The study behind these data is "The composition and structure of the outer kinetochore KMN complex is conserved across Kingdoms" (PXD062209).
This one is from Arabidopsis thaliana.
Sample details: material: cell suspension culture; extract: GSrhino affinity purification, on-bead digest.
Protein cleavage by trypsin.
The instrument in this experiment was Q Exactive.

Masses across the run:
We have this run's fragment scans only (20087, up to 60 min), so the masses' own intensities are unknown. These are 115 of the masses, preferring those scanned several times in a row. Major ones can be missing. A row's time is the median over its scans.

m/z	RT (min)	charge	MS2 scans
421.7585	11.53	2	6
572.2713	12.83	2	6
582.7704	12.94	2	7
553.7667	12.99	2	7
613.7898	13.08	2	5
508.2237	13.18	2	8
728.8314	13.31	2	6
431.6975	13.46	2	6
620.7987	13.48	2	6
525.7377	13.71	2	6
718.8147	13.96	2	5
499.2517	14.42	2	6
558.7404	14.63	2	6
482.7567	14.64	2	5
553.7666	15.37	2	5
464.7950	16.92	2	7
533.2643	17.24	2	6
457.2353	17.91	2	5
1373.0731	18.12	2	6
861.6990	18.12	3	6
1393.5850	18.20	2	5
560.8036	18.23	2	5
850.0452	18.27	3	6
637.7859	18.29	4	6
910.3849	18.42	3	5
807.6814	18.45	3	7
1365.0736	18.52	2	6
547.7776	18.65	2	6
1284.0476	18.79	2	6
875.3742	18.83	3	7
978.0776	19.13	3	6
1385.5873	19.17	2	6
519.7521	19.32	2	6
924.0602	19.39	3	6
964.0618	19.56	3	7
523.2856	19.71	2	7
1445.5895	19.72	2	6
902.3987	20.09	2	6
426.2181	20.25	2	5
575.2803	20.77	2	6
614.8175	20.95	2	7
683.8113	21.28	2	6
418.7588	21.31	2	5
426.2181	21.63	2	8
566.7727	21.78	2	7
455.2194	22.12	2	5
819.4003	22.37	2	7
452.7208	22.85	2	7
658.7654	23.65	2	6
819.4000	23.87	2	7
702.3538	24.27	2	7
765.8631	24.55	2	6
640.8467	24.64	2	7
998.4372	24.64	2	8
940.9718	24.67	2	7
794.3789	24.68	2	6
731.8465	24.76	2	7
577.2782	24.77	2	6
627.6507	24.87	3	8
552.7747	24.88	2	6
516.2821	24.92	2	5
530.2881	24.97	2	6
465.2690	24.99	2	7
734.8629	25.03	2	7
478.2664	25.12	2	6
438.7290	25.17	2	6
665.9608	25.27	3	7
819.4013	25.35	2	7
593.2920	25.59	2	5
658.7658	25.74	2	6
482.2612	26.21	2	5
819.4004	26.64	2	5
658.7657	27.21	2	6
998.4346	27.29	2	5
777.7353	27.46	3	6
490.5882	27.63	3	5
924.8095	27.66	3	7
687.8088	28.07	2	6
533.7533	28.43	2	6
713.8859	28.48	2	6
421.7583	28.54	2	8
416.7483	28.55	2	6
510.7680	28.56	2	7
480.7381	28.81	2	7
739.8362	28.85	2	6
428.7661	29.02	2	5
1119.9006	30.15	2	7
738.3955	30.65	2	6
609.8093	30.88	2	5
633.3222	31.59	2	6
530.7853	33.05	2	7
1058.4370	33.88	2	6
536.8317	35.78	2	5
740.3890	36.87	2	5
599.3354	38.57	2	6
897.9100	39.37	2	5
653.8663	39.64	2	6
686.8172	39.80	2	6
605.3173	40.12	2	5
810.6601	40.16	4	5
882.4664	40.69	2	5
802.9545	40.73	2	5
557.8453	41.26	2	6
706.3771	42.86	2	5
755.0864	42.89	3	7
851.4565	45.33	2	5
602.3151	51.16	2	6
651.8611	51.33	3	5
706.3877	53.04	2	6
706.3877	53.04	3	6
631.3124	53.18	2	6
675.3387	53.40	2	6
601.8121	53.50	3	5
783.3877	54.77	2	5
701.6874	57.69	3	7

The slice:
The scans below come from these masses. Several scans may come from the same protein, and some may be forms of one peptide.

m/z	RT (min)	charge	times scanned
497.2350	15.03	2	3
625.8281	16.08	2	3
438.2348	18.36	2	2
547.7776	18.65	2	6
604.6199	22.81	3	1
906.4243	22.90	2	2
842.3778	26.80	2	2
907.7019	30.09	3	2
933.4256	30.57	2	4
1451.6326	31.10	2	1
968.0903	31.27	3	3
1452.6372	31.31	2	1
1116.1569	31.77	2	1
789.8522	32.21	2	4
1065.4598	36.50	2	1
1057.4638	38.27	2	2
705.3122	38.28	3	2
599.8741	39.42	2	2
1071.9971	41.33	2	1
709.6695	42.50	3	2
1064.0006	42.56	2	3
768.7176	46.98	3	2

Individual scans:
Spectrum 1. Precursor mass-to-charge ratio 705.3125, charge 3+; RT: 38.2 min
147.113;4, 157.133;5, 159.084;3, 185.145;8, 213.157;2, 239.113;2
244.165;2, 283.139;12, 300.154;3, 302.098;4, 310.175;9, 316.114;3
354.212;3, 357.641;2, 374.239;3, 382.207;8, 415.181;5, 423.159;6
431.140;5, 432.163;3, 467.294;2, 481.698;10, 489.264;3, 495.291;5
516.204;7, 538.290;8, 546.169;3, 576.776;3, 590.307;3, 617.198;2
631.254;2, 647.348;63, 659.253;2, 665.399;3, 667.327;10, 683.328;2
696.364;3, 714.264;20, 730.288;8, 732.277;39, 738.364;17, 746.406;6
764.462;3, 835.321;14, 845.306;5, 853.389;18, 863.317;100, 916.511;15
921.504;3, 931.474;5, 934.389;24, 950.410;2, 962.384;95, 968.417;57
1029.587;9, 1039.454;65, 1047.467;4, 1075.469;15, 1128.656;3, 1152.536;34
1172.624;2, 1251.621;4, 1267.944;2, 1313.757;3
Putative peptide: RDEDESMVLADDAEDLYK
Reliability: almost certain, 99%
Also possible: nothing close
Source protein: SART-1 family protein DOT2 (DOT2, Q9LFE0)
Fragment ions: 147.113 -> y(1) | 310.175 -> y(2) | 538.290 -> y(4) | 667.327 -> y(5) | 738.364 -> y(6) | 853.389 -> y(7) | 968.417 -> y(8) | 1039.454 -> y(9) | 1152.536 -> y(10) | 576.776 -> y(10) 2+ | 516.204 -> b(4) | 732.277 -> b(6) | 863.317 -> b(7) | 432.163 -> b(7) 2+ | 962.384 -> b(8) | 481.698 -> b(8) 2+ | 1075.469 -> b(9) | 950.410 -> y(8)-H2O | 714.264 -> b(6)-H2O | 357.641 -> b(6)-H2O 2+ | 845.306 -> b(7)-H2O | 423.159 -> b(7)-H2O 2+ | 835.321 -> a(7) | 934.389 -> a(8) | 1047.467 -> a(9) | 213.157 -> VL internal | 300.154 -> LAD internal | 302.098 -> ADD internal | 316.114 -> DAE internal | 415.181 -> LADD internal | 431.140 -> DDAE internal

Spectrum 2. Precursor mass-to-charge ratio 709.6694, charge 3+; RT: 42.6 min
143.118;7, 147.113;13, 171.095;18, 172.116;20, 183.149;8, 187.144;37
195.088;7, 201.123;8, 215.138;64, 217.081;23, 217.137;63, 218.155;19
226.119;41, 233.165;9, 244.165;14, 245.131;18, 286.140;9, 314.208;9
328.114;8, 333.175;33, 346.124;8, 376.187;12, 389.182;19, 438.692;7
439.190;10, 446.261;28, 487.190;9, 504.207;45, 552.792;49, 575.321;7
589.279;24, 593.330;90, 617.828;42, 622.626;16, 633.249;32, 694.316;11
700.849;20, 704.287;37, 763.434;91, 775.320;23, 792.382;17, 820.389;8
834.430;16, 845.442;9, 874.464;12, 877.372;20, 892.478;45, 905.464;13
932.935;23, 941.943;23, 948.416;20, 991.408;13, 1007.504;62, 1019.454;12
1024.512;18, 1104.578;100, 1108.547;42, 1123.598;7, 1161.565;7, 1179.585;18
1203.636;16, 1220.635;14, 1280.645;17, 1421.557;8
Putative peptide: MLPQYDEAATDEGIFLDAK
Reliability: almost certain, 99%
Also possible: nothing close
Source protein: SART-1 family protein DOT2 (DOT2, Q9LFE0)
Fragment ions: 147.113 -> y(1) | 333.175 -> y(3) | 446.261 -> y(4) | 593.330 -> y(5) | 763.434 -> y(7) | 892.478 -> y(8) | 1007.504 -> y(9) | 1108.547 -> y(10) | 1179.585 -> y(11) | 941.943 -> y(17) 2+ | 245.131 -> b(2) | 877.372 -> b(7) | 948.416 -> b(8) | 1019.454 -> b(9) | 201.123 -> y(2)-NH3 | 575.321 -> y(5)-H2O | 874.464 -> y(8)-H2O | 1161.565 -> y(11)-H2O | 820.389 -> y(15)-H2O 2+ | 932.935 -> y(17)-H2O 2+ | 217.137 -> a(2) | 217.081 -> TD internal | 226.119 -> PQ internal | 328.114 -> TDE-H2O internal | 346.124 -> TDE internal | 376.187 -> FLD internal | 389.182 -> PQY internal | 504.207 -> PQYD internal | 633.249 -> PQYDE internal | 704.287 -> PQYDEA internal

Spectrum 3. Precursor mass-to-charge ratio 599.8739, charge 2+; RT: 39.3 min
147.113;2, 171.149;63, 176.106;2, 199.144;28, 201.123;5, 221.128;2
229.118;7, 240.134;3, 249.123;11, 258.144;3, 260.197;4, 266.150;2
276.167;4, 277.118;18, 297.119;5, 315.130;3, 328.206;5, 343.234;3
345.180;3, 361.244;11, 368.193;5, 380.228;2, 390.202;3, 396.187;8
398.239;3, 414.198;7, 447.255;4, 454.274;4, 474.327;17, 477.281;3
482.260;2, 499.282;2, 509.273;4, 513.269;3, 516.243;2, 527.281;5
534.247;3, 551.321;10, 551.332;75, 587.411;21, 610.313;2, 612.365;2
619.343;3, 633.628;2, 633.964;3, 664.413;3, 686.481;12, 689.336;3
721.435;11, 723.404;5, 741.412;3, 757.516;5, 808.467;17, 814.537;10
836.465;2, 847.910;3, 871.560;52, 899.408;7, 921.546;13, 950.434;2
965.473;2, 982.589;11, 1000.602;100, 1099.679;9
Putative peptide: VVEGGAVILTLK
Reliability: almost certain, 99%
Also possible: nothing close
Source protein: SART-1 family protein DOT2 (DOT2, Q9LFE0)
Fragment ions: 147.113 -> y(1) | 260.197 -> y(2) | 361.244 -> y(3) | 474.327 -> y(4) | 587.411 -> y(5) | 686.481 -> y(6) | 757.516 -> y(7) | 814.537 -> y(8) | 871.560 -> y(9) | 1000.602 -> y(10) | 1099.679 -> y(11) | 199.144 -> b(2) | 513.269 -> b(6) | 343.234 -> y(3)-H2O | 982.589 -> y(10)-H2O | 921.546 -> b(10)-H2O | 171.149 -> a(2) | 201.123 -> VE-CO internal | 229.118 -> VE internal | 315.130 -> EGGA internal

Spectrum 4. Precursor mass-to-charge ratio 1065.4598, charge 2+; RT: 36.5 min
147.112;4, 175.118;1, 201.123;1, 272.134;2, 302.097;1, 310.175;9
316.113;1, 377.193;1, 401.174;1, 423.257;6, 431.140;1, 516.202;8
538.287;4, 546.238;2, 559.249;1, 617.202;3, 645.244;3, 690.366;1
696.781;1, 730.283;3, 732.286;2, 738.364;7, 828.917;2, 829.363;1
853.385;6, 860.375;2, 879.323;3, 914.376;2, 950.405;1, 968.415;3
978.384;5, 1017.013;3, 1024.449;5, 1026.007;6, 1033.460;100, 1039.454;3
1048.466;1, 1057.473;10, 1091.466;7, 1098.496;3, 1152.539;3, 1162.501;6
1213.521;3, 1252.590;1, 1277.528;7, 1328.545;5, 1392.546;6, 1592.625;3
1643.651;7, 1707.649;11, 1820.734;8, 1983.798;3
Relative to scan 1, the neutral mass is about 15.99 Da heavier. Shared peaks include scan 1's y(1), y(2), y(4), y(6), y(7), y(8), y(9) and y(10). Moved by the same mass: that scan's b(7) to 879.323, b(8) to 978.384, b(9) to 1091.466.
Putative peptide: RDEDESM[Oxidation]VLADDAEDLYK
Reliability: almost certain, 99%
Also possible: nothing close
Source protein: SART-1 family protein DOT2 (DOT2, Q9LFE0)
Fragment ions: 147.112 -> y(1) | 310.175 -> y(2) | 423.257 -> y(3) | 538.287 -> y(4) | 738.364 -> y(6) | 853.385 -> y(7) | 968.415 -> y(8) | 1039.454 -> y(9) | 1152.539 -> y(10) | 272.134 -> b(2) | 401.174 -> b(3) | 516.202 -> b(4) | 645.244 -> b(5) | 732.286 -> b(6) | 879.323 -> b(7) | 978.384 -> b(8) | 1091.466 -> b(9) | 546.238 -> b(9) 2+ | 1162.501 -> b(10) | 1277.528 -> b(11) | 1392.546 -> b(12) | 696.781 -> b(12) 2+ | 1592.625 -> b(14) | 1707.649 -> b(15) | 1820.734 -> b(16) | 1983.798 -> b(17) | 950.405 -> y(8)-H2O | 914.376 -> b(8)-CH4SO | 1098.496 -> b(10)-CH4SO | 1213.521 -> b(11)-CH4SO | 1643.651 -> b(15)-CH4SO | 1033.460 -> parent-CH4SO 2+ | 302.097 -> ADD internal | 316.113 -> DAE internal | 431.140 -> DDAE internal

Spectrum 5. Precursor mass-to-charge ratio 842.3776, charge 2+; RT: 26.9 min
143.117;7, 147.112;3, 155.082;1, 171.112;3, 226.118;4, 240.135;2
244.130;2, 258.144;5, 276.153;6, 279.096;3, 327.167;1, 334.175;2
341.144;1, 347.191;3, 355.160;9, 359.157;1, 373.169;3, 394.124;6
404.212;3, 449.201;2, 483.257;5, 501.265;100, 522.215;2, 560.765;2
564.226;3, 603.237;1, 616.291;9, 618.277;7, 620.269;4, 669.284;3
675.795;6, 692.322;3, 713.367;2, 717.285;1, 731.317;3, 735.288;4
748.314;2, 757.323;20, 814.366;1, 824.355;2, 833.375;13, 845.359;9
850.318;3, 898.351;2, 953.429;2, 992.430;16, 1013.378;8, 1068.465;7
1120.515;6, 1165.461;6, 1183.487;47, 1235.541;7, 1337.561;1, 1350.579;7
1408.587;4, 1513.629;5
Putative peptide: GIYDDKFNDDPGAEK
Reliability: almost certain, 99%
Also possible: nothing close
Source protein: SART-1 family protein DOT2 (DOT2, Q9LFE0)
Fragment ions: 147.112 -> y(1) | 276.153 -> y(2) | 347.191 -> y(3) | 404.212 -> y(4) | 501.265 -> y(5) | 616.291 -> y(6) | 731.317 -> y(7) | 845.359 -> y(8) | 992.430 -> y(9) | 1120.515 -> y(10) | 560.765 -> y(10) 2+ | 1235.541 -> y(11) | 618.277 -> y(11) 2+ | 1350.579 -> y(12) | 675.795 -> y(12) 2+ | 1513.629 -> y(13) | 757.323 -> y(13) 2+ | 171.112 -> b(2) | 334.175 -> b(3) | 449.201 -> b(4) | 564.226 -> b(5) | 692.322 -> b(6) | 953.429 -> b(8) | 1068.465 -> b(9) | 1183.487 -> b(10) | 1337.561 -> b(12) | 669.284 -> b(12) 2+ | 1408.587 -> b(13) | 258.144 -> y(2)-H2O | 483.257 -> y(5)-H2O | 748.314 -> y(13)-H2O 2+ | 143.117 -> a(2) | 833.375 -> parent-H2O 2+ | 155.082 -> PG internal | 226.118 -> PGA internal | 244.130 -> DK internal | 279.096 -> YD internal | 341.144 -> DPGA internal | 355.160 -> PGAE internal | 359.157 -> DDK internal | 394.124 -> YDD internal | 522.215 -> YDDK internal

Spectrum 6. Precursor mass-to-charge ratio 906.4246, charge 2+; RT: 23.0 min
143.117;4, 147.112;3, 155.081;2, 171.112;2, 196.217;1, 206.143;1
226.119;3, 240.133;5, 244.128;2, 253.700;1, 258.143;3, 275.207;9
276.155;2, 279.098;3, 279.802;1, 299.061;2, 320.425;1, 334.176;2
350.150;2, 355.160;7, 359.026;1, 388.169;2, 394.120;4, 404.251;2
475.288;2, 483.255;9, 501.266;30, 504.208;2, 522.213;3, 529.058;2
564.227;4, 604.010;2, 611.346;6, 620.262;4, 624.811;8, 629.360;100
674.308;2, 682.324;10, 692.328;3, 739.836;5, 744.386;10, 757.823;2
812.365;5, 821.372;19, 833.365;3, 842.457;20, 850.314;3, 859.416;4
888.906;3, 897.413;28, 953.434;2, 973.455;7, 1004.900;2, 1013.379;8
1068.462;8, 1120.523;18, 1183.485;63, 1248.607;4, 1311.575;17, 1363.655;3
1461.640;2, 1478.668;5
Compared with scan 5, the neutral mass is about 128.09 Da heavier. Shared peaks include scan 5's b(2), b(3), b(5), b(6), b(8), b(9), b(10) and y(1). Shifted by that mass: that scan's y(2) to 404.251 (y(3) here), y(3) to 475.288 (y(4) here), y(5) to 629.360 (y(6) here), y(6) to 744.386 (y(7) here), y(7) to 859.416 (y(8) here).
Putative peptide: GIYDDKFNDDPGAEKK
Reliability: almost certain, 99%
Also possible: nothing close
Source protein: SART-1 family protein DOT2 (DOT2, Q9LFE0)
Fragment ions: 147.112 -> y(1) | 275.207 -> y(2) | 404.251 -> y(3) | 475.288 -> y(4) | 629.360 -> y(6) | 744.386 -> y(7) | 859.416 -> y(8) | 973.455 -> y(9) | 1120.523 -> y(10) | 1248.607 -> y(11) | 624.811 -> y(11) 2+ | 1363.655 -> y(12) | 682.324 -> y(12) 2+ | 1478.668 -> y(13) | 739.836 -> y(13) 2+ | 821.372 -> y(14) 2+ | 171.112 -> b(2) | 334.176 -> b(3) | 564.227 -> b(5) | 692.328 -> b(6) | 953.434 -> b(8) | 1068.462 -> b(9) | 1183.485 -> b(10) | 833.365 -> b(15) 2+ | 611.346 -> y(6)-H2O | 1461.640 -> y(13)-NH3 | 812.365 -> y(14)-H2O 2+ | 674.308 -> b(6)-H2O | 143.117 -> a(2) | 897.413 -> parent-H2O 2+ | 155.081 -> PG internal | 226.119 -> PGA internal | 240.133 -> EK-H2O internal | 244.128 -> DK internal | 258.143 -> EK internal | 279.098 -> YD internal | 355.160 -> PGAE internal | 394.120 -> YDD internal | 483.255 -> PGAEK internal

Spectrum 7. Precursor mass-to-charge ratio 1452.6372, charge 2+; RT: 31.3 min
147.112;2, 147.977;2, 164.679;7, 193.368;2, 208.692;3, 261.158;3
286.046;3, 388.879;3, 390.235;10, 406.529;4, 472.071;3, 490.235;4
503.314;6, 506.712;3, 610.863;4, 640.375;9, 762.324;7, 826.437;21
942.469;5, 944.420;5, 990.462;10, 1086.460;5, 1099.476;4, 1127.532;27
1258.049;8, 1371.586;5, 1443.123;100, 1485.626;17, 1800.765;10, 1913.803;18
Putative peptide: IFEEQDNLNQGENEDGEDGEHLSGVK picked at isotope +2
Reliability: highly likely, 90%
Also possible: nothing close
Source protein: SART-1 family protein DOT2 (DOT2, Q9LFE0)
Fragment ions: 147.112 -> y(1) | 390.235 -> y(4) | 503.314 -> y(5) | 640.375 -> y(6) | 826.437 -> y(8) | 1127.532 -> y(11) | 1371.586 -> y(13) | 1485.626 -> y(14) | 1913.803 -> y(18) | 261.158 -> b(2) | 762.324 -> b(6) | 1086.460 -> b(9)-NH3 | 1443.123 -> parent-NH3 2+

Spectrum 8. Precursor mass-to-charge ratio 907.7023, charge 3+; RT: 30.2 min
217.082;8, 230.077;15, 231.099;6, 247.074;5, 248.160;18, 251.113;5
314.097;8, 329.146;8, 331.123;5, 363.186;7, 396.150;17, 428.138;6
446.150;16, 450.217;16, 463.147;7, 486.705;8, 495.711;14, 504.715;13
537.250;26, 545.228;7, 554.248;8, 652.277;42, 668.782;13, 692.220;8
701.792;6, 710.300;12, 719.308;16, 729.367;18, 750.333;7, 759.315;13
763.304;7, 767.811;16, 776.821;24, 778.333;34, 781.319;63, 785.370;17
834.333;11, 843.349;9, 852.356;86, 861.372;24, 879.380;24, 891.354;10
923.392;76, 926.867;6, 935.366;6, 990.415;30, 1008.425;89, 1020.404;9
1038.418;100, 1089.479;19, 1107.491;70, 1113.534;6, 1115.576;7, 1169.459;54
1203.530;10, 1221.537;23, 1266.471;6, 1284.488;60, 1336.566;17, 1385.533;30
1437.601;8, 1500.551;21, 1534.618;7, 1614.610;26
Putative peptide: EEHPDGLTEVNDTDMDAAEDSSDTK
Reliability: almost certain, 99%
Also possible: nothing close
Source protein: SART-1 family protein DOT2 (DOT2, Q9LFE0)
Fragment ions: 248.160 -> y(2) | 363.186 -> y(3) | 450.217 -> y(4) | 537.250 -> y(5) | 652.277 -> y(6) | 781.319 -> y(7) | 852.356 -> y(8) | 923.392 -> y(9) | 1038.418 -> y(10) | 1169.459 -> y(11) | 1284.488 -> y(12) | 1385.533 -> y(13) | 1500.551 -> y(14) | 1614.610 -> y(15) | 396.150 -> b(3) | 778.333 -> b(7) | 879.380 -> b(8) | 1008.425 -> b(9) | 504.715 -> b(9) 2+ | 1107.491 -> b(10) | 554.248 -> b(10) 2+ | 1221.537 -> b(11) | 1336.566 -> b(12) | 668.782 -> b(12) 2+ | 1437.601 -> b(13) | 719.308 -> b(13) 2+ | 776.821 -> b(14) 2+ | 935.366 -> b(17) 2+ | 763.304 -> y(7)-H2O | 1020.404 -> y(10)-H2O | 1266.471 -> y(12)-H2O | 861.372 -> b(8)-H2O | 990.415 -> b(9)-H2O | 495.711 -> b(9)-H2O 2+ | 1089.479 -> b(10)-H2O | 1203.530 -> b(11)-H2O | 710.300 -> b(13)-H2O 2+ | 1534.618 -> b(14)-H2O | 767.811 -> b(14)-H2O 2+ | 926.867 -> b(17)-NH3 2+ | 231.099 -> a(2) | 217.082 -> DT internal | 230.077 -> ND internal | 247.074 -> DM internal | 329.146 -> VND internal | 331.123 -> NDT internal | 446.150 -> NDTD internal | 463.147 -> DTDM internal

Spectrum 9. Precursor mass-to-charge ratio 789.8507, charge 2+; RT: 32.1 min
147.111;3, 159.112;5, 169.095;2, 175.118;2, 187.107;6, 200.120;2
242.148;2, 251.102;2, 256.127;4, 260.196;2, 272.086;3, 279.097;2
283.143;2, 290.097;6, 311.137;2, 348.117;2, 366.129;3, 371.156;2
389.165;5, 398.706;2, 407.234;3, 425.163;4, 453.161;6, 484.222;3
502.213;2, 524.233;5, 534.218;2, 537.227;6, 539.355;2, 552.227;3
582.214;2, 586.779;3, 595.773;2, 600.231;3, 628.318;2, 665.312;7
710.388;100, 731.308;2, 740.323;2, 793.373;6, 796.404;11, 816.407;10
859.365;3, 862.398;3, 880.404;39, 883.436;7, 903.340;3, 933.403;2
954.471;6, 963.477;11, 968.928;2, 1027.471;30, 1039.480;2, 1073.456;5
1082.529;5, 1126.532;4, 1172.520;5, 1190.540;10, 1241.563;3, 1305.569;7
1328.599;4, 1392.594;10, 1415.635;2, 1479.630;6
Putative peptide: VSSDYFSQEEM[Oxidation]LK
Reliability: almost certain, 99%
Also possible: nothing close
Source protein: SART-1 family protein DOT2 (DOT2, Q9LFE0)
Fragment ions: 147.111 -> y(1) | 260.196 -> y(2) | 407.234 -> y(3) | 665.312 -> y(5) | 793.373 -> y(6) | 880.404 -> y(7) | 1027.471 -> y(8) | 1190.540 -> y(9) | 595.773 -> y(9) 2+ | 1305.569 -> y(10) | 1392.594 -> y(11) | 1479.630 -> y(12) | 740.323 -> y(12) 2+ | 187.107 -> b(2) | 389.165 -> b(4) | 552.227 -> b(5) | 816.407 -> y(7)-CH4SO | 862.398 -> y(7)-H2O | 963.477 -> y(8)-CH4SO | 1126.532 -> y(9)-CH4SO | 1172.520 -> y(9)-H2O | 1241.563 -> y(10)-CH4SO | 1328.599 -> y(11)-CH4SO | 1415.635 -> y(12)-CH4SO | 731.308 -> y(12)-H2O 2+ | 169.095 -> b(2)-H2O | 256.127 -> b(3)-H2O | 371.156 -> b(4)-H2O | 534.218 -> b(5)-H2O | 159.112 -> a(2) | 524.233 -> a(5) | 251.102 -> DY-CO internal | 272.086 -> SSD-H2O internal | 279.097 -> DY internal | 283.143 -> YF-CO internal | 290.097 -> SSD internal | 311.137 -> YF internal | 348.117 -> SDY-H2O internal | 366.129 -> SDY internal | 453.161 -> SSDY internal

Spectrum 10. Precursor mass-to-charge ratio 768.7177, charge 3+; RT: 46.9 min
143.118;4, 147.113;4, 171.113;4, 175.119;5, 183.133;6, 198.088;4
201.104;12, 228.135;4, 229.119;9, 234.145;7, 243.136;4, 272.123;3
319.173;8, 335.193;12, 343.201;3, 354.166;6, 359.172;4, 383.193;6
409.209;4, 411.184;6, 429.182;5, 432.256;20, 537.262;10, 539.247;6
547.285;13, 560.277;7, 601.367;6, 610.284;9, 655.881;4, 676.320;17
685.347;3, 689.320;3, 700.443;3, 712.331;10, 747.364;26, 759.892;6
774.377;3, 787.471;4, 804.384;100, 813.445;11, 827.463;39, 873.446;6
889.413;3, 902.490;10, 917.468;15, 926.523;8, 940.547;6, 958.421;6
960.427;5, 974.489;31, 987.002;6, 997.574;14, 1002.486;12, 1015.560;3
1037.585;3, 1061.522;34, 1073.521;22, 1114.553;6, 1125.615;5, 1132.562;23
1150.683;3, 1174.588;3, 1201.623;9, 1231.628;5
Putative peptide: LDLSMLEAEAVASGLGAEDLGSR
Reliability: almost certain, 99%
Also possible: nothing close
Source protein: SART-1 family protein DOT2 (DOT2, Q9LFE0)
Fragment ions: 175.119 -> y(1) | 319.173 -> y(3) | 432.256 -> y(4) | 547.285 -> y(5) | 676.320 -> y(6) | 747.364 -> y(7) | 804.384 -> y(8) | 917.468 -> y(9) | 974.489 -> y(10) | 1061.522 -> y(11) | 1132.562 -> y(12) | 1231.628 -> y(13) | 229.119 -> b(2) | 560.277 -> b(5) | 873.446 -> b(8) | 1002.486 -> b(9) | 1073.521 -> b(10) | 1114.553 -> y(12)-H2O | 143.118 -> AV-CO internal | 171.113 -> AV internal | 228.135 -> GLG internal | 243.136 -> LE internal | 272.123 -> AEA internal

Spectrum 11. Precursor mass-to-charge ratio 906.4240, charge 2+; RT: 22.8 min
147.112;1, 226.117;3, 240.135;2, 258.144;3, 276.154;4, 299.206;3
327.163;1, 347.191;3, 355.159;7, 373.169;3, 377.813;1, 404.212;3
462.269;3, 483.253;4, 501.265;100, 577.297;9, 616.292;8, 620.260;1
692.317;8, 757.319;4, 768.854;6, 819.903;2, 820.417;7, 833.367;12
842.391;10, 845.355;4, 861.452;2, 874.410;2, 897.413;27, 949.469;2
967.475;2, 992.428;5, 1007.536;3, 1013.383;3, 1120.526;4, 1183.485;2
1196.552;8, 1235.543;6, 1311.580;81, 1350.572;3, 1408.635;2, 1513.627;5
Relative to scan 5, this peptide measures about 128.09 Da heavier. Shared peaks include that scan's y(6), y(8), y(9), y(10), y(11), y(12), y(13) and y(13) 2+. Moved by the same mass: that scan's b(2) to 299.206 (b(3) here), b(3) to 462.269 (b(4) here), b(4) to 577.297 (b(5) here), b(5) to 692.317 (b(6) here), b(6) to 820.417 (b(7) here).
Putative peptide: KGIYDDKFNDDPGAEK
Reliability: almost certain, 99%
Also possible: nothing close
Source protein: SART-1 family protein DOT2 (DOT2, Q9LFE0)
Fragment ions: 147.112 -> y(1) | 276.154 -> y(2) | 347.191 -> y(3) | 404.212 -> y(4) | 501.265 -> y(5) | 616.292 -> y(6) | 845.355 -> y(8) | 992.428 -> y(9) | 1120.526 -> y(10) | 1235.543 -> y(11) | 1350.572 -> y(12) | 1513.627 -> y(13) | 757.319 -> y(13) 2+ | 299.206 -> b(3) | 462.269 -> b(4) | 577.297 -> b(5) | 692.317 -> b(6) | 820.417 -> b(7) | 967.475 -> b(8) | 1196.552 -> b(10) | 1311.580 -> b(11) | 1408.635 -> b(12) | 768.854 -> b(14) 2+ | 833.367 -> b(15) 2+ | 258.144 -> y(2)-H2O | 483.253 -> y(5)-H2O | 949.469 -> b(8)-H2O | 897.413 -> parent-H2O 2+ | 226.117 -> PGA internal | 355.159 -> PGAE internal

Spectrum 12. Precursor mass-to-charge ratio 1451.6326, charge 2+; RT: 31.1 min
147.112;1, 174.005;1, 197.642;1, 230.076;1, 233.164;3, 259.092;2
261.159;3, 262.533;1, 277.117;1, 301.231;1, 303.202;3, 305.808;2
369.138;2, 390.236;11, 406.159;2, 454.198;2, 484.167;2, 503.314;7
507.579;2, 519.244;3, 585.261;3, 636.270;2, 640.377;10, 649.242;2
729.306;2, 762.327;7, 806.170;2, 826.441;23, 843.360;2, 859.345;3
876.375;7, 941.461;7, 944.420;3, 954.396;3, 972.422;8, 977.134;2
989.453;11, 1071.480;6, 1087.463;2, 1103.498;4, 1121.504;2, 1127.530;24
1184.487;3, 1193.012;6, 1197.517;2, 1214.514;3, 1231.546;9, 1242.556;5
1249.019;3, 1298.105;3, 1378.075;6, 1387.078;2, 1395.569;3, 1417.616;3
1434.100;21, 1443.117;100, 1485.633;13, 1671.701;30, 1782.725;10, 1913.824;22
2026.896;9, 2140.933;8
Putative peptide: IFEEQDNLNQGENEDGEDGEHLSGVK
Reliability: almost certain, 99%
Also possible: nothing close
Source protein: SART-1 family protein DOT2 (DOT2, Q9LFE0)
Fragment ions: 147.112 -> y(1) | 303.202 -> y(3) | 390.236 -> y(4) | 503.314 -> y(5) | 640.377 -> y(6) | 826.441 -> y(8) | 941.461 -> y(9) | 1127.530 -> y(11) | 1242.556 -> y(12) | 1485.633 -> y(14) | 1671.701 -> y(16) | 1913.824 -> y(18) | 2026.896 -> y(19) | 2140.933 -> y(20) | 261.159 -> b(2) | 519.244 -> b(4) | 762.327 -> b(6) | 876.375 -> b(7) | 989.453 -> b(8) | 1103.498 -> b(9) | 1231.546 -> b(10) | 1417.616 -> b(12) | 1782.725 -> y(17)-NH3 | 859.345 -> b(7)-NH3 | 972.422 -> b(8)-NH3 | 1214.514 -> b(10)-NH3 | 233.164 -> a(2) | 1443.117 -> parent-NH3 2+ | 230.076 -> DN internal | 259.092 -> EE internal | 277.117 -> FE internal | 406.159 -> FEE internal

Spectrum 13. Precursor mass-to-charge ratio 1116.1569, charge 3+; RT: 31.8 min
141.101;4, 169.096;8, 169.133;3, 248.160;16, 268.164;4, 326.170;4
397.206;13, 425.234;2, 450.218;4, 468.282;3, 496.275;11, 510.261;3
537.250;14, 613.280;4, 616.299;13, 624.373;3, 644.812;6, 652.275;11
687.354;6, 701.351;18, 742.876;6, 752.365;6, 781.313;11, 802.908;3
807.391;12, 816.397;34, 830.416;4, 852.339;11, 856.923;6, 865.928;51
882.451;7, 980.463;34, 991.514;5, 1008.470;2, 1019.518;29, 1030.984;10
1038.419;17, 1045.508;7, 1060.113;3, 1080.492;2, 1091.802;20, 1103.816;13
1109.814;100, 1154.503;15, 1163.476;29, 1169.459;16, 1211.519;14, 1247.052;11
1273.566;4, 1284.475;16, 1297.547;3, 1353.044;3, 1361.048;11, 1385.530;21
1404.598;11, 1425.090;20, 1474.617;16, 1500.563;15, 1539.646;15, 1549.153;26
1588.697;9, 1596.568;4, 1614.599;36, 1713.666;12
Putative peptide: APVEVKEEHPDGLTEVNDTDMDAAEDSSDTK picked at isotope +2
Reliability: almost certain, 99%
Also possible: nothing close
Source protein: SART-1 family protein DOT2 (DOT2, Q9LFE0)
Fragment ions: 248.160 -> y(2) | 450.218 -> y(4) | 537.250 -> y(5) | 652.275 -> y(6) | 781.313 -> y(7) | 1038.419 -> y(10) | 1169.459 -> y(11) | 1284.475 -> y(12) | 1385.530 -> y(13) | 1500.563 -> y(14) | 1614.599 -> y(15) | 1713.666 -> y(16) | 1163.476 -> y(22) 2+ | 1361.048 -> y(25) 2+ | 1425.090 -> y(26) 2+ | 1474.617 -> y(27) 2+ | 1588.697 -> y(29) 2+ | 1091.802 -> y(30) 3+ | 169.096 -> b(2) | 268.164 -> b(3) | 397.206 -> b(4) | 496.275 -> b(5) | 624.373 -> b(6) | 882.451 -> b(8) | 1019.518 -> b(9) | 510.261 -> b(9) 2+ | 616.299 -> b(11) 2+ | 644.812 -> b(12) 2+ | 701.351 -> b(13) 2+ | 816.397 -> b(15) 2+ | 865.928 -> b(16) 2+ | 980.463 -> b(18) 2+ | 1030.984 -> b(19) 2+ | 1247.052 -> b(23) 2+ | 1404.598 -> b(26) 2+ | 1549.153 -> b(29) 2+ | 742.876 -> b(14)-H2O 2+ | 807.391 -> b(15)-H2O 2+ | 856.923 -> b(16)-H2O 2+ | 1273.566 -> b(24)-H2O 2+ | 141.101 -> a(2) | 468.282 -> a(5) | 991.514 -> a(9) | 1109.814 -> parent-NH3 3+ | 326.170 -> PVE internal | 425.234 -> PVEV internal | 613.280 -> PDGLTE internal

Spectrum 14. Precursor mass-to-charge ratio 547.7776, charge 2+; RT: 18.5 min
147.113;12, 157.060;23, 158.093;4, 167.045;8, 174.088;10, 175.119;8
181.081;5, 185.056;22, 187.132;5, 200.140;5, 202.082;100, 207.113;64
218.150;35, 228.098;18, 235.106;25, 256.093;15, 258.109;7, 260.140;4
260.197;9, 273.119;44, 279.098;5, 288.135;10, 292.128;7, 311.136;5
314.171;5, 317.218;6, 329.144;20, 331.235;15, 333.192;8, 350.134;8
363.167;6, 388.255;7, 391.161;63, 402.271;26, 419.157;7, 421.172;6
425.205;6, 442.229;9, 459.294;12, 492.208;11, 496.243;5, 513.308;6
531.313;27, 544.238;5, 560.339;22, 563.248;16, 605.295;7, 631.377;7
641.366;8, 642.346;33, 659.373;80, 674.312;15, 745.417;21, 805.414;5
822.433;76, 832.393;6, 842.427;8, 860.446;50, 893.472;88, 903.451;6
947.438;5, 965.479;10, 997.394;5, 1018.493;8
Putative peptide: SNAYQEAIAK
Reliability: almost certain, 99%
Also possible: nothing close
Source protein: SART-1 family protein DOT2 (DOT2, Q9LFE0)
Fragment ions: 147.113 -> y(1) | 218.150 -> y(2) | 331.235 -> y(3) | 402.271 -> y(4) | 531.313 -> y(5) | 659.373 -> y(6) | 822.433 -> y(7) | 893.472 -> y(8) | 202.082 -> b(2) | 273.119 -> b(3) | 200.140 -> y(2)-H2O | 513.308 -> y(5)-H2O | 641.366 -> y(6)-H2O | 642.346 -> y(6)-NH3 | 805.414 -> y(7)-NH3 | 185.056 -> b(2)-NH3 | 256.093 -> b(3)-NH3 | 419.157 -> b(4)-NH3 | 174.088 -> a(2) | 207.113 -> AY-CO internal | 235.106 -> AY internal | 258.109 -> QE internal | 292.128 -> YQ internal | 311.136 -> QEA-H2O internal | 314.171 -> EAI internal | 329.144 -> QEA internal | 363.167 -> AYQ internal | 421.172 -> YQE internal | 442.229 -> QEAI internal | 492.208 -> AYQE internal

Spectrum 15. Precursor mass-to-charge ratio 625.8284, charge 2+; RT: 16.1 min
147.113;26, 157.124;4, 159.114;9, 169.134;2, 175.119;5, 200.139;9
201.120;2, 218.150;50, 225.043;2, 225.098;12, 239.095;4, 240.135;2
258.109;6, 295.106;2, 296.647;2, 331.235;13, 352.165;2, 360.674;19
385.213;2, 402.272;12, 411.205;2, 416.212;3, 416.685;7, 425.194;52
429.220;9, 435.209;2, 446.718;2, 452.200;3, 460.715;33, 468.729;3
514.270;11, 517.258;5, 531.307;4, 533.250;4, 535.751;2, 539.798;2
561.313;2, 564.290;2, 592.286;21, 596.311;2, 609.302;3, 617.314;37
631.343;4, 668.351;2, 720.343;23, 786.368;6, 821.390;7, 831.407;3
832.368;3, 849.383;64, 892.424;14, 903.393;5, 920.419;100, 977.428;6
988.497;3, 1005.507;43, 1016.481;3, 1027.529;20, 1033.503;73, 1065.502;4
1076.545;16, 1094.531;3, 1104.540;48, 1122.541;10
Relative to scan 14, this peptide measures about 156.10 Da heavier. Shared peaks include scan 14's y(1), y(2), y(3), y(4) and y(5). Moved by the same mass: that scan's b(3) to 429.220 (b(4) here).
Putative peptide: RSNAYQEAIAK
Reliability: almost certain, 99%
Also possible: nothing close
Source protein: SART-1 family protein DOT2 (DOT2, Q9LFE0)
Fragment ions: 147.113 -> y(1) | 218.150 -> y(2) | 331.235 -> y(3) | 402.272 -> y(4) | 531.307 -> y(5) | 1094.531 -> y(10) | 429.220 -> b(4) | 592.286 -> b(5) | 296.647 -> b(5) 2+ | 720.343 -> b(6) | 360.674 -> b(6) 2+ | 849.383 -> b(7) | 425.194 -> b(7) 2+ | 920.419 -> b(8) | 460.715 -> b(8) 2+ | 1033.503 -> b(9) | 517.258 -> b(9) 2+ | 1104.540 -> b(10) | 200.139 -> y(2)-H2O | 201.120 -> y(2)-NH3 | 1076.545 -> y(10)-H2O | 411.205 -> b(4)-H2O | 352.165 -> b(6)-NH3 2+ | 832.368 -> b(7)-NH3 | 416.685 -> b(7)-NH3 2+ | 903.393 -> b(8)-NH3 | 452.200 -> b(8)-NH3 2+ | 1016.481 -> b(9)-NH3 | 564.290 -> a(5) | 821.390 -> a(7) | 892.424 -> a(8) | 1005.507 -> a(9) | 617.314 -> parent-NH3 2+ | 258.109 -> QE internal

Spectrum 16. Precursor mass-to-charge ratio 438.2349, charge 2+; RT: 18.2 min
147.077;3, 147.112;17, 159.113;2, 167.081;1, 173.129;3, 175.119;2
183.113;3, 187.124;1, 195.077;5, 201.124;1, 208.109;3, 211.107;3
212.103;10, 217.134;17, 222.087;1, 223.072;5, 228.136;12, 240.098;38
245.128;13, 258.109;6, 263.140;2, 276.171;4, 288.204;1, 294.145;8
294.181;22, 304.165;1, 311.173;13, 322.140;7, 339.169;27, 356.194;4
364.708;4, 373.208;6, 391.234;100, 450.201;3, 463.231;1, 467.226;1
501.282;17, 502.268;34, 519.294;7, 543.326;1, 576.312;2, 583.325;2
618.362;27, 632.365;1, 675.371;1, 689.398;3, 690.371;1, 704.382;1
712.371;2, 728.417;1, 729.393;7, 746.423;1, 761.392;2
Putative peptide: EQVQPFK
Reliability: almost certain, 99%
Also possible: nothing close
Source protein: SART-1 family protein DOT2 (DOT2, Q9LFE0)
Fragment ions: 147.112 -> y(1) | 294.181 -> y(2) | 391.234 -> y(3) | 519.294 -> y(4) | 618.362 -> y(5) | 746.423 -> y(6) | 258.109 -> b(2) | 276.171 -> y(2)-H2O | 501.282 -> y(4)-H2O | 502.268 -> y(4)-NH3 | 729.393 -> y(6)-NH3 | 240.098 -> b(2)-H2O | 339.169 -> b(3)-H2O | 467.226 -> b(4)-H2O | 217.134 -> PF-CO internal | 228.136 -> QV internal | 245.128 -> PF internal | 356.194 -> QVQ internal

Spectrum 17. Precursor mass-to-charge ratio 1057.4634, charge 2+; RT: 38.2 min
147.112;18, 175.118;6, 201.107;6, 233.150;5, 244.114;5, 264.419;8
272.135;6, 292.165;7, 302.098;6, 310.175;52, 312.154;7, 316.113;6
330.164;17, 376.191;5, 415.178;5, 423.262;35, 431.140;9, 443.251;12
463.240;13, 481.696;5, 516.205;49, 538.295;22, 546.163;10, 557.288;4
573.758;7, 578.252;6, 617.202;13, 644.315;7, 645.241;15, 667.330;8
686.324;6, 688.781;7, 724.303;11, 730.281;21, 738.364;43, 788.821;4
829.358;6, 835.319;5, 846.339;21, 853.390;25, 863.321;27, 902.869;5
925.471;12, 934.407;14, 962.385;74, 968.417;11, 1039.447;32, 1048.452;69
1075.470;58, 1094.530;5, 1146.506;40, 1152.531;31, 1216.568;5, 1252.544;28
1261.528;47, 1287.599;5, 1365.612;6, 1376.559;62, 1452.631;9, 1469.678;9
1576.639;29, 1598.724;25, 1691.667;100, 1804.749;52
Same neutral mass as scan 1, in a different charge state and at about the same time. Shared peaks include that scan's y(1), y(2), y(5), y(6), y(7), y(8), y(9) and y(10).
Putative peptide: RDEDESMVLADDAEDLYK
Reliability: almost certain, 99%
Also possible: nothing close
Source protein: SART-1 family protein DOT2 (DOT2, Q9LFE0)
Fragment ions: 147.112 -> y(1) | 310.175 -> y(2) | 423.262 -> y(3) | 667.330 -> y(5) | 738.364 -> y(6) | 853.390 -> y(7) | 968.417 -> y(8) | 1039.447 -> y(9) | 1152.531 -> y(10) | 1469.678 -> y(13) | 1598.724 -> y(14) | 272.135 -> b(2) | 516.205 -> b(4) | 645.241 -> b(5) | 863.321 -> b(7) | 962.385 -> b(8) | 1075.470 -> b(9) | 1146.506 -> b(10) | 573.758 -> b(10) 2+ | 1261.528 -> b(11) | 1376.559 -> b(12) | 688.781 -> b(12) 2+ | 724.303 -> b(13) 2+ | 1576.639 -> b(14) | 788.821 -> b(14) 2+ | 1691.667 -> b(15) | 846.339 -> b(15) 2+ | 1804.749 -> b(16) | 902.869 -> b(16) 2+ | 292.165 -> y(2)-H2O | 1365.612 -> y(12)-NH3 | 835.319 -> a(7) | 1048.452 -> parent-H2O 2+ | 302.098 -> ADD internal | 316.113 -> DAE internal | 415.178 -> LADD internal | 431.140 -> DDAE internal

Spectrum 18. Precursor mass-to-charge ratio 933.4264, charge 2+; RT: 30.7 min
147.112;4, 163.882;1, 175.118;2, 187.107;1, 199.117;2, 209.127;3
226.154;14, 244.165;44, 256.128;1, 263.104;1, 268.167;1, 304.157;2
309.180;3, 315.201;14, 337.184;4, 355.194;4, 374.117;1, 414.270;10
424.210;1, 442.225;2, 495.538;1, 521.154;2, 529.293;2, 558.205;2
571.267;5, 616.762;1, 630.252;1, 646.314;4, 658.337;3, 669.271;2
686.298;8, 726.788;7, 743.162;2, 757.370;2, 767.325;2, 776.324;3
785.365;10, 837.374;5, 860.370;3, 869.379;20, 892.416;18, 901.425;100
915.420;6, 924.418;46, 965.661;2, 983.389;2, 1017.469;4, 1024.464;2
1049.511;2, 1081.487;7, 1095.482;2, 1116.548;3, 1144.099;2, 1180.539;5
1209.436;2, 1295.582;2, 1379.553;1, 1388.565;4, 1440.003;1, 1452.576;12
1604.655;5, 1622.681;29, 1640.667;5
Putative peptide: KPESEDVFM[Oxidation]EEDVAPK
Reliability: almost certain, 99%
Also possible: nothing close
Source protein: SART-1 family protein DOT2 (DOT2, Q9LFE0)
Fragment ions: 147.112 -> y(1) | 244.165 -> y(2) | 315.201 -> y(3) | 414.270 -> y(4) | 529.293 -> y(5) | 658.337 -> y(6) | 1081.487 -> y(9) | 1180.539 -> y(10) | 1295.582 -> y(11) | 1640.667 -> y(14) | 869.379 -> y(15) 2+ | 226.154 -> b(2) | 355.194 -> b(3) | 442.225 -> b(4) | 571.267 -> b(5) | 686.298 -> b(6) | 785.365 -> b(7) | 669.271 -> b(11) 2+ | 1452.576 -> b(12) | 726.788 -> b(12) 2+ | 776.324 -> b(13) 2+ | 1622.681 -> b(14) | 860.370 -> b(15) 2+ | 1116.548 -> y(10)-CH4SO | 837.374 -> y(15)-CH4SO 2+ | 209.127 -> b(2)-NH3 | 337.184 -> b(3)-H2O | 424.210 -> b(4)-H2O | 915.420 -> b(8)-NH3 | 767.325 -> b(13)-H2O 2+ | 1604.655 -> b(14)-H2O | 757.370 -> a(7) | 901.425 -> parent-CH4SO 2+ | 924.418 -> parent-H2O 2+ | 374.117 -> EED internal | 521.154 -> M[Oxidation]EED internal | 558.205 -> PESED internal

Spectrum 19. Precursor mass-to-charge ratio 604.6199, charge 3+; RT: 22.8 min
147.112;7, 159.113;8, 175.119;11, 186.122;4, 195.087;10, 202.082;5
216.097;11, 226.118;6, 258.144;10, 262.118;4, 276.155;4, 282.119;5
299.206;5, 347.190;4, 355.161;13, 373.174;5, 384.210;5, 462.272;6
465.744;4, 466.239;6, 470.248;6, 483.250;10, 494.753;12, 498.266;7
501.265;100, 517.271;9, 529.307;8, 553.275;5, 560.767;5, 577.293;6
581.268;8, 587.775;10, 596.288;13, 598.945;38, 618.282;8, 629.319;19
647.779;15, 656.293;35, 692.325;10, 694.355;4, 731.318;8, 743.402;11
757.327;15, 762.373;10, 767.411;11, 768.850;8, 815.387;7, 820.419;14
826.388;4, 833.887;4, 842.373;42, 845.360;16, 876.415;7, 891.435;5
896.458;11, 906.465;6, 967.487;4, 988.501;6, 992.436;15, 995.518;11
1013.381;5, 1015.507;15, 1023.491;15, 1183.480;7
The same neutral mass as scan 11, in a different charge state and at about the same time. The peaks in common include scan 11's b(14) 2+, y(1), y(2), y(3), y(5), y(8), y(9) and y(13) 2+.
Putative peptide: KGIYDDKFNDDPGAEK
Reliability: almost certain, 99%
Also possible: nothing close
Source protein: SART-1 family protein DOT2 (DOT2, Q9LFE0)
Fragment ions: 147.112 -> y(1) | 276.155 -> y(2) | 347.190 -> y(3) | 501.265 -> y(5) | 731.318 -> y(7) | 845.360 -> y(8) | 992.436 -> y(9) | 560.767 -> y(10) 2+ | 618.282 -> y(11) 2+ | 757.327 -> y(13) 2+ | 842.373 -> y(15) 2+ | 186.122 -> b(2) | 299.206 -> b(3) | 462.272 -> b(4) | 577.293 -> b(5) | 692.325 -> b(6) | 820.419 -> b(7) | 967.487 -> b(8) | 656.293 -> b(11) 2+ | 768.850 -> b(14) 2+ | 258.144 -> y(2)-H2O | 483.250 -> y(5)-H2O | 647.779 -> b(11)-NH3 2+ | 598.945 -> parent-NH3 3+ | 226.118 -> PGA internal | 262.118 -> FN internal | 355.161 -> PGAE internal

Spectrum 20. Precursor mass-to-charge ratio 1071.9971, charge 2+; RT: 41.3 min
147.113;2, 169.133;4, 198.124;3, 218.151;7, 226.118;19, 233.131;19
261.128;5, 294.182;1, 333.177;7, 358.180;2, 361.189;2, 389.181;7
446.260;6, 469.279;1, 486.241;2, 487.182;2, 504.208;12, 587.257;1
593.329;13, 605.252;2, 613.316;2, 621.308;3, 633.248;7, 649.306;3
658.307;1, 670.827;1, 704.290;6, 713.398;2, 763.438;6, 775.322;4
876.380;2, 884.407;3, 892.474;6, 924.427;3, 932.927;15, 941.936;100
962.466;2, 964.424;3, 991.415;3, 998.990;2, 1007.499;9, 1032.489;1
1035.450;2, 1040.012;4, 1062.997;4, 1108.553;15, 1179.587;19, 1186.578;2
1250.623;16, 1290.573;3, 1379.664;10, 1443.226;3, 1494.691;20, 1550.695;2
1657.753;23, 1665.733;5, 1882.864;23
Relative to scan 2, the neutral mass is about 15.99 Da heavier. Shared peaks include scan 2's y(4), y(5), y(7), y(8), y(9), y(10), y(11) and y(17) 2+. Moved by the same mass: that scan's b(2) to 261.128, b(8) to 964.424, b(9) to 1035.450.
Putative peptide: M[Oxidation]LPQYDEAATDEGIFLDAK
Reliability: almost certain, 99%
Also possible: nothing close
Source protein: SART-1 family protein DOT2 (DOT2, Q9LFE0)
Fragment ions: 147.113 -> y(1) | 218.151 -> y(2) | 333.177 -> y(3) | 446.260 -> y(4) | 593.329 -> y(5) | 763.438 -> y(7) | 892.474 -> y(8) | 1007.499 -> y(9) | 1108.553 -> y(10) | 1179.587 -> y(11) | 1250.623 -> y(12) | 1379.664 -> y(13) | 1494.691 -> y(14) | 1657.753 -> y(15) | 1882.864 -> y(17) | 941.936 -> y(17) 2+ | 261.128 -> b(2) | 358.180 -> b(3) | 486.241 -> b(4) | 649.306 -> b(5) | 964.424 -> b(8) | 1035.450 -> b(9) | 1550.695 -> b(14) | 884.407 -> y(16)-H2O 2+ | 932.927 -> y(17)-H2O 2+ | 294.182 -> b(3)-CH4SO | 233.131 -> a(2) | 621.308 -> a(5) | 1062.997 -> parent-H2O 2+ | 198.124 -> PQ-CO internal | 226.118 -> PQ internal | 389.181 -> PQY internal | 504.208 -> PQYD internal | 633.248 -> PQYDE internal | 704.290 -> PQYDEA internal

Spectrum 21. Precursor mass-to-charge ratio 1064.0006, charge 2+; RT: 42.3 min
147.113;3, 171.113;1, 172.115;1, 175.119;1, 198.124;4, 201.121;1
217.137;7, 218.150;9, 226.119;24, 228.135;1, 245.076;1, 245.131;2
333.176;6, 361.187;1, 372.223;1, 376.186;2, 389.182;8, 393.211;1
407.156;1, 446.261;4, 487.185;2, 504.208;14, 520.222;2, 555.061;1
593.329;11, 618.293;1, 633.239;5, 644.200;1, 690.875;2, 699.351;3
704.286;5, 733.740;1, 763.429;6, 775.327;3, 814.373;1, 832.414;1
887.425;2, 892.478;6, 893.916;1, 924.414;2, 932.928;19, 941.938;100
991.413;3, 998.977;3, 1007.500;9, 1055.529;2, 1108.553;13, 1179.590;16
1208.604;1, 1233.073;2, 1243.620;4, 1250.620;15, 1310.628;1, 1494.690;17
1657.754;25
Same neutral mass as scan 2, at another charge and at about the same time. Shared peaks include that scan's y(4), y(5), y(7), y(8), y(9), y(10), y(11) and y(17) 2+.
Putative peptide: MLPQYDEAATDEGIFLDAK
Reliability: almost certain, 99%
Also possible: nothing close
Source protein: SART-1 family protein DOT2 (DOT2, Q9LFE0)
Fragment ions: 147.113 -> y(1) | 218.150 -> y(2) | 333.176 -> y(3) | 446.261 -> y(4) | 593.329 -> y(5) | 763.429 -> y(7) | 892.478 -> y(8) | 1007.500 -> y(9) | 1108.553 -> y(10) | 1179.590 -> y(11) | 1250.620 -> y(12) | 1494.690 -> y(14) | 1657.754 -> y(15) | 941.938 -> y(17) 2+ | 245.131 -> b(2) | 201.121 -> y(2)-NH3 | 932.928 -> y(17)-H2O 2+ | 217.137 -> a(2) | 171.113 -> GI internal | 198.124 -> PQ-CO internal | 226.119 -> PQ internal | 245.076 -> DE internal | 376.186 -> FLD internal | 389.182 -> PQY internal | 407.156 -> QYD internal | 504.208 -> PQYD internal | 704.286 -> PQYDEA internal

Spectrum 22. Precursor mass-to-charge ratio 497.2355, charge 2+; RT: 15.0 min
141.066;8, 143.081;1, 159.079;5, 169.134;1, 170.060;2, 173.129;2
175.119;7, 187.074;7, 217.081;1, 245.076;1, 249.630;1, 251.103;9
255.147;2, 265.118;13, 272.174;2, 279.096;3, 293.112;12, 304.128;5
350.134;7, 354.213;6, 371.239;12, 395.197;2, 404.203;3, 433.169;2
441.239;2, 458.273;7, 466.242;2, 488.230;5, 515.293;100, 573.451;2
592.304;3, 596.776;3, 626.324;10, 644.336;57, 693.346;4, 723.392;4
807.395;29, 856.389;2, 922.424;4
Putative peptide: ADYEGSPVR
Reliability: almost certain, 99%
Also possible: nothing close
Source protein: SART-1 family protein DOT2 (DOT2, Q9LFE0)
Fragment ions: 175.119 -> y(1) | 371.239 -> y(3) | 458.273 -> y(4) | 515.293 -> y(5) | 644.336 -> y(6) | 807.395 -> y(7) | 404.203 -> y(7) 2+ | 922.424 -> y(8) | 187.074 -> b(2) | 350.134 -> b(3) | 354.213 -> y(3)-NH3 | 626.324 -> y(6)-H2O | 395.197 -> y(7)-H2O 2+ | 159.079 -> a(2) | 488.230 -> parent-H2O 2+ | 251.103 -> DY-CO internal | 265.118 -> YE-CO internal | 279.096 -> DY internal | 293.112 -> YE internal

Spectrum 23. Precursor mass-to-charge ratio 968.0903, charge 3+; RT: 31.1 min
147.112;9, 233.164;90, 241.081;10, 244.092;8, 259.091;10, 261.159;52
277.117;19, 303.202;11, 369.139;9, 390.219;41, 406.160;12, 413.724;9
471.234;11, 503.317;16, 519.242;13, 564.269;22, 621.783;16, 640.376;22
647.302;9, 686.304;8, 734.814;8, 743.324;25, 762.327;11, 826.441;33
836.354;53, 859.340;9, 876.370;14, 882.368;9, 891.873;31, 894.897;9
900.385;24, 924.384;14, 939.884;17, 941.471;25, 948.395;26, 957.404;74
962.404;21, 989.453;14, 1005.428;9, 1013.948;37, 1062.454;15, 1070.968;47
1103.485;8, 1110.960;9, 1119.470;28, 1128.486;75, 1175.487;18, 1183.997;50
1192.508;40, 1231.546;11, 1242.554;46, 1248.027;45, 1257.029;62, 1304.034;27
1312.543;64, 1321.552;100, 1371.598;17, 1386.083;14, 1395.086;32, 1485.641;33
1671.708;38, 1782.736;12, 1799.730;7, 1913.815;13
The same neutral mass as scan 12, at another charge and at about the same time. The peaks in common include that scan's y(5), y(6), y(8), y(9), y(12), y(14), y(16) and y(18).
Putative peptide: IFEEQDNLNQGENEDGEDGEHLSGVK
Reliability: almost certain, 99%
Also possible: nothing close
Source protein: SART-1 family protein DOT2 (DOT2, Q9LFE0)
Fragment ions: 147.112 -> y(1) | 303.202 -> y(3) | 503.317 -> y(5) | 640.376 -> y(6) | 826.441 -> y(8) | 413.724 -> y(8) 2+ | 941.471 -> y(9) | 471.234 -> y(9) 2+ | 564.269 -> y(11) 2+ | 1242.554 -> y(12) | 621.783 -> y(12) 2+ | 1371.598 -> y(13) | 686.304 -> y(13) 2+ | 1485.641 -> y(14) | 743.324 -> y(14) 2+ | 1671.708 -> y(16) | 836.354 -> y(16) 2+ | 900.385 -> y(17) 2+ | 1913.815 -> y(18) | 957.404 -> y(18) 2+ | 1013.948 -> y(19) 2+ | 1070.968 -> y(20) 2+ | 1128.486 -> y(21) 2+ | 1192.508 -> y(22) 2+ | 1321.552 -> y(24) 2+ | 1395.086 -> y(25) 2+ | 261.159 -> b(2) | 519.242 -> b(4) | 647.302 -> b(5) | 762.327 -> b(6) | 876.370 -> b(7) | 989.453 -> b(8) | 1103.485 -> b(9) | 1231.546 -> b(10) | 734.814 -> y(14)-NH3 2+ | 1782.736 -> y(17)-NH3 | 891.873 -> y(17)-NH3 2+ | 948.395 -> y(18)-H2O 2+ | 1005.428 -> y(19)-NH3 2+ | 1062.454 -> y(20)-NH3 2+ | 1119.470 -> y(21)-H2O 2+ | 1183.997 -> y(22)-NH3 2+ | 1312.543 -> y(24)-H2O 2+ | 1386.083 -> y(25)-H2O 2+ | 859.340 -> b(7)-NH3 | 233.164 -> a(2) | 962.404 -> parent-NH3 3+ | 241.081 -> EE-H2O internal | 244.092 -> QD internal | 259.091 -> EE internal | 277.117 -> FE internal | 406.160 -> FEE internal

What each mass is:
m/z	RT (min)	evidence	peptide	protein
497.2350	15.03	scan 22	ADYEGSPVR	DOT2
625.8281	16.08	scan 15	RSNAYQEAIAK	DOT2
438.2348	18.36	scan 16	EQVQPFK	DOT2
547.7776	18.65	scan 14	SNAYQEAIAK	DOT2
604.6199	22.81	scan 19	KGIYDDKFNDDPGAEK	DOT2
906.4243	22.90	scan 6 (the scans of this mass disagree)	GIYDDKFNDDPGAEKK	DOT2
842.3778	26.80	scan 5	GIYDDKFNDDPGAEK	DOT2
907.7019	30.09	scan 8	EEHPDGLTEVNDTDMDAAEDSSDTK	DOT2
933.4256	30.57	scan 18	KPESEDVFM[Oxidation]EEDVAPK	DOT2
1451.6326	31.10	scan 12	IFEEQDNLNQGENEDGEDGEHLSGVK	DOT2
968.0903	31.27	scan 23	IFEEQDNLNQGENEDGEDGEHLSGVK	DOT2
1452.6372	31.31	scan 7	IFEEQDNLNQGENEDGEDGEHLSGVK picked at isotope +2	DOT2
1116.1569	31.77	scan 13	APVEVKEEHPDGLTEVNDTDMDAAEDSSDTK picked at isotope +2	DOT2
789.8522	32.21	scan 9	VSSDYFSQEEM[Oxidation]LK	DOT2
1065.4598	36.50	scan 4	RDEDESM[Oxidation]VLADDAEDLYK	DOT2
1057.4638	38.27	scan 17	RDEDESMVLADDAEDLYK	DOT2
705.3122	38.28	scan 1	RDEDESMVLADDAEDLYK	DOT2
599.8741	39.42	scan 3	VVEGGAVILTLK	DOT2
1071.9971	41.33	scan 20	M[Oxidation]LPQYDEAATDEGIFLDAK	DOT2
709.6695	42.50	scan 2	MLPQYDEAATDEGIFLDAK	DOT2
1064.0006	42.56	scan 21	MLPQYDEAATDEGIFLDAK	DOT2
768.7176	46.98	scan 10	LDLSMLEAEAVASGLGAEDLGSR	DOT2

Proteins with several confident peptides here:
- Scans 1, 2, 3, 4, 5, 6, 7, 8, 9, 10, 11, 12, 13, 14, 15, 16, 17, 18, 19, 20, 21, 22 and 23: 16 peptides of SART-1 family protein DOT2 (DOT2, Q9LFE0). These scans cover residues 17-25, 226-251, 259-270, 309-344, 379-391, 407-429, 449-459, 470-494 and 564-610 of its 820 residues.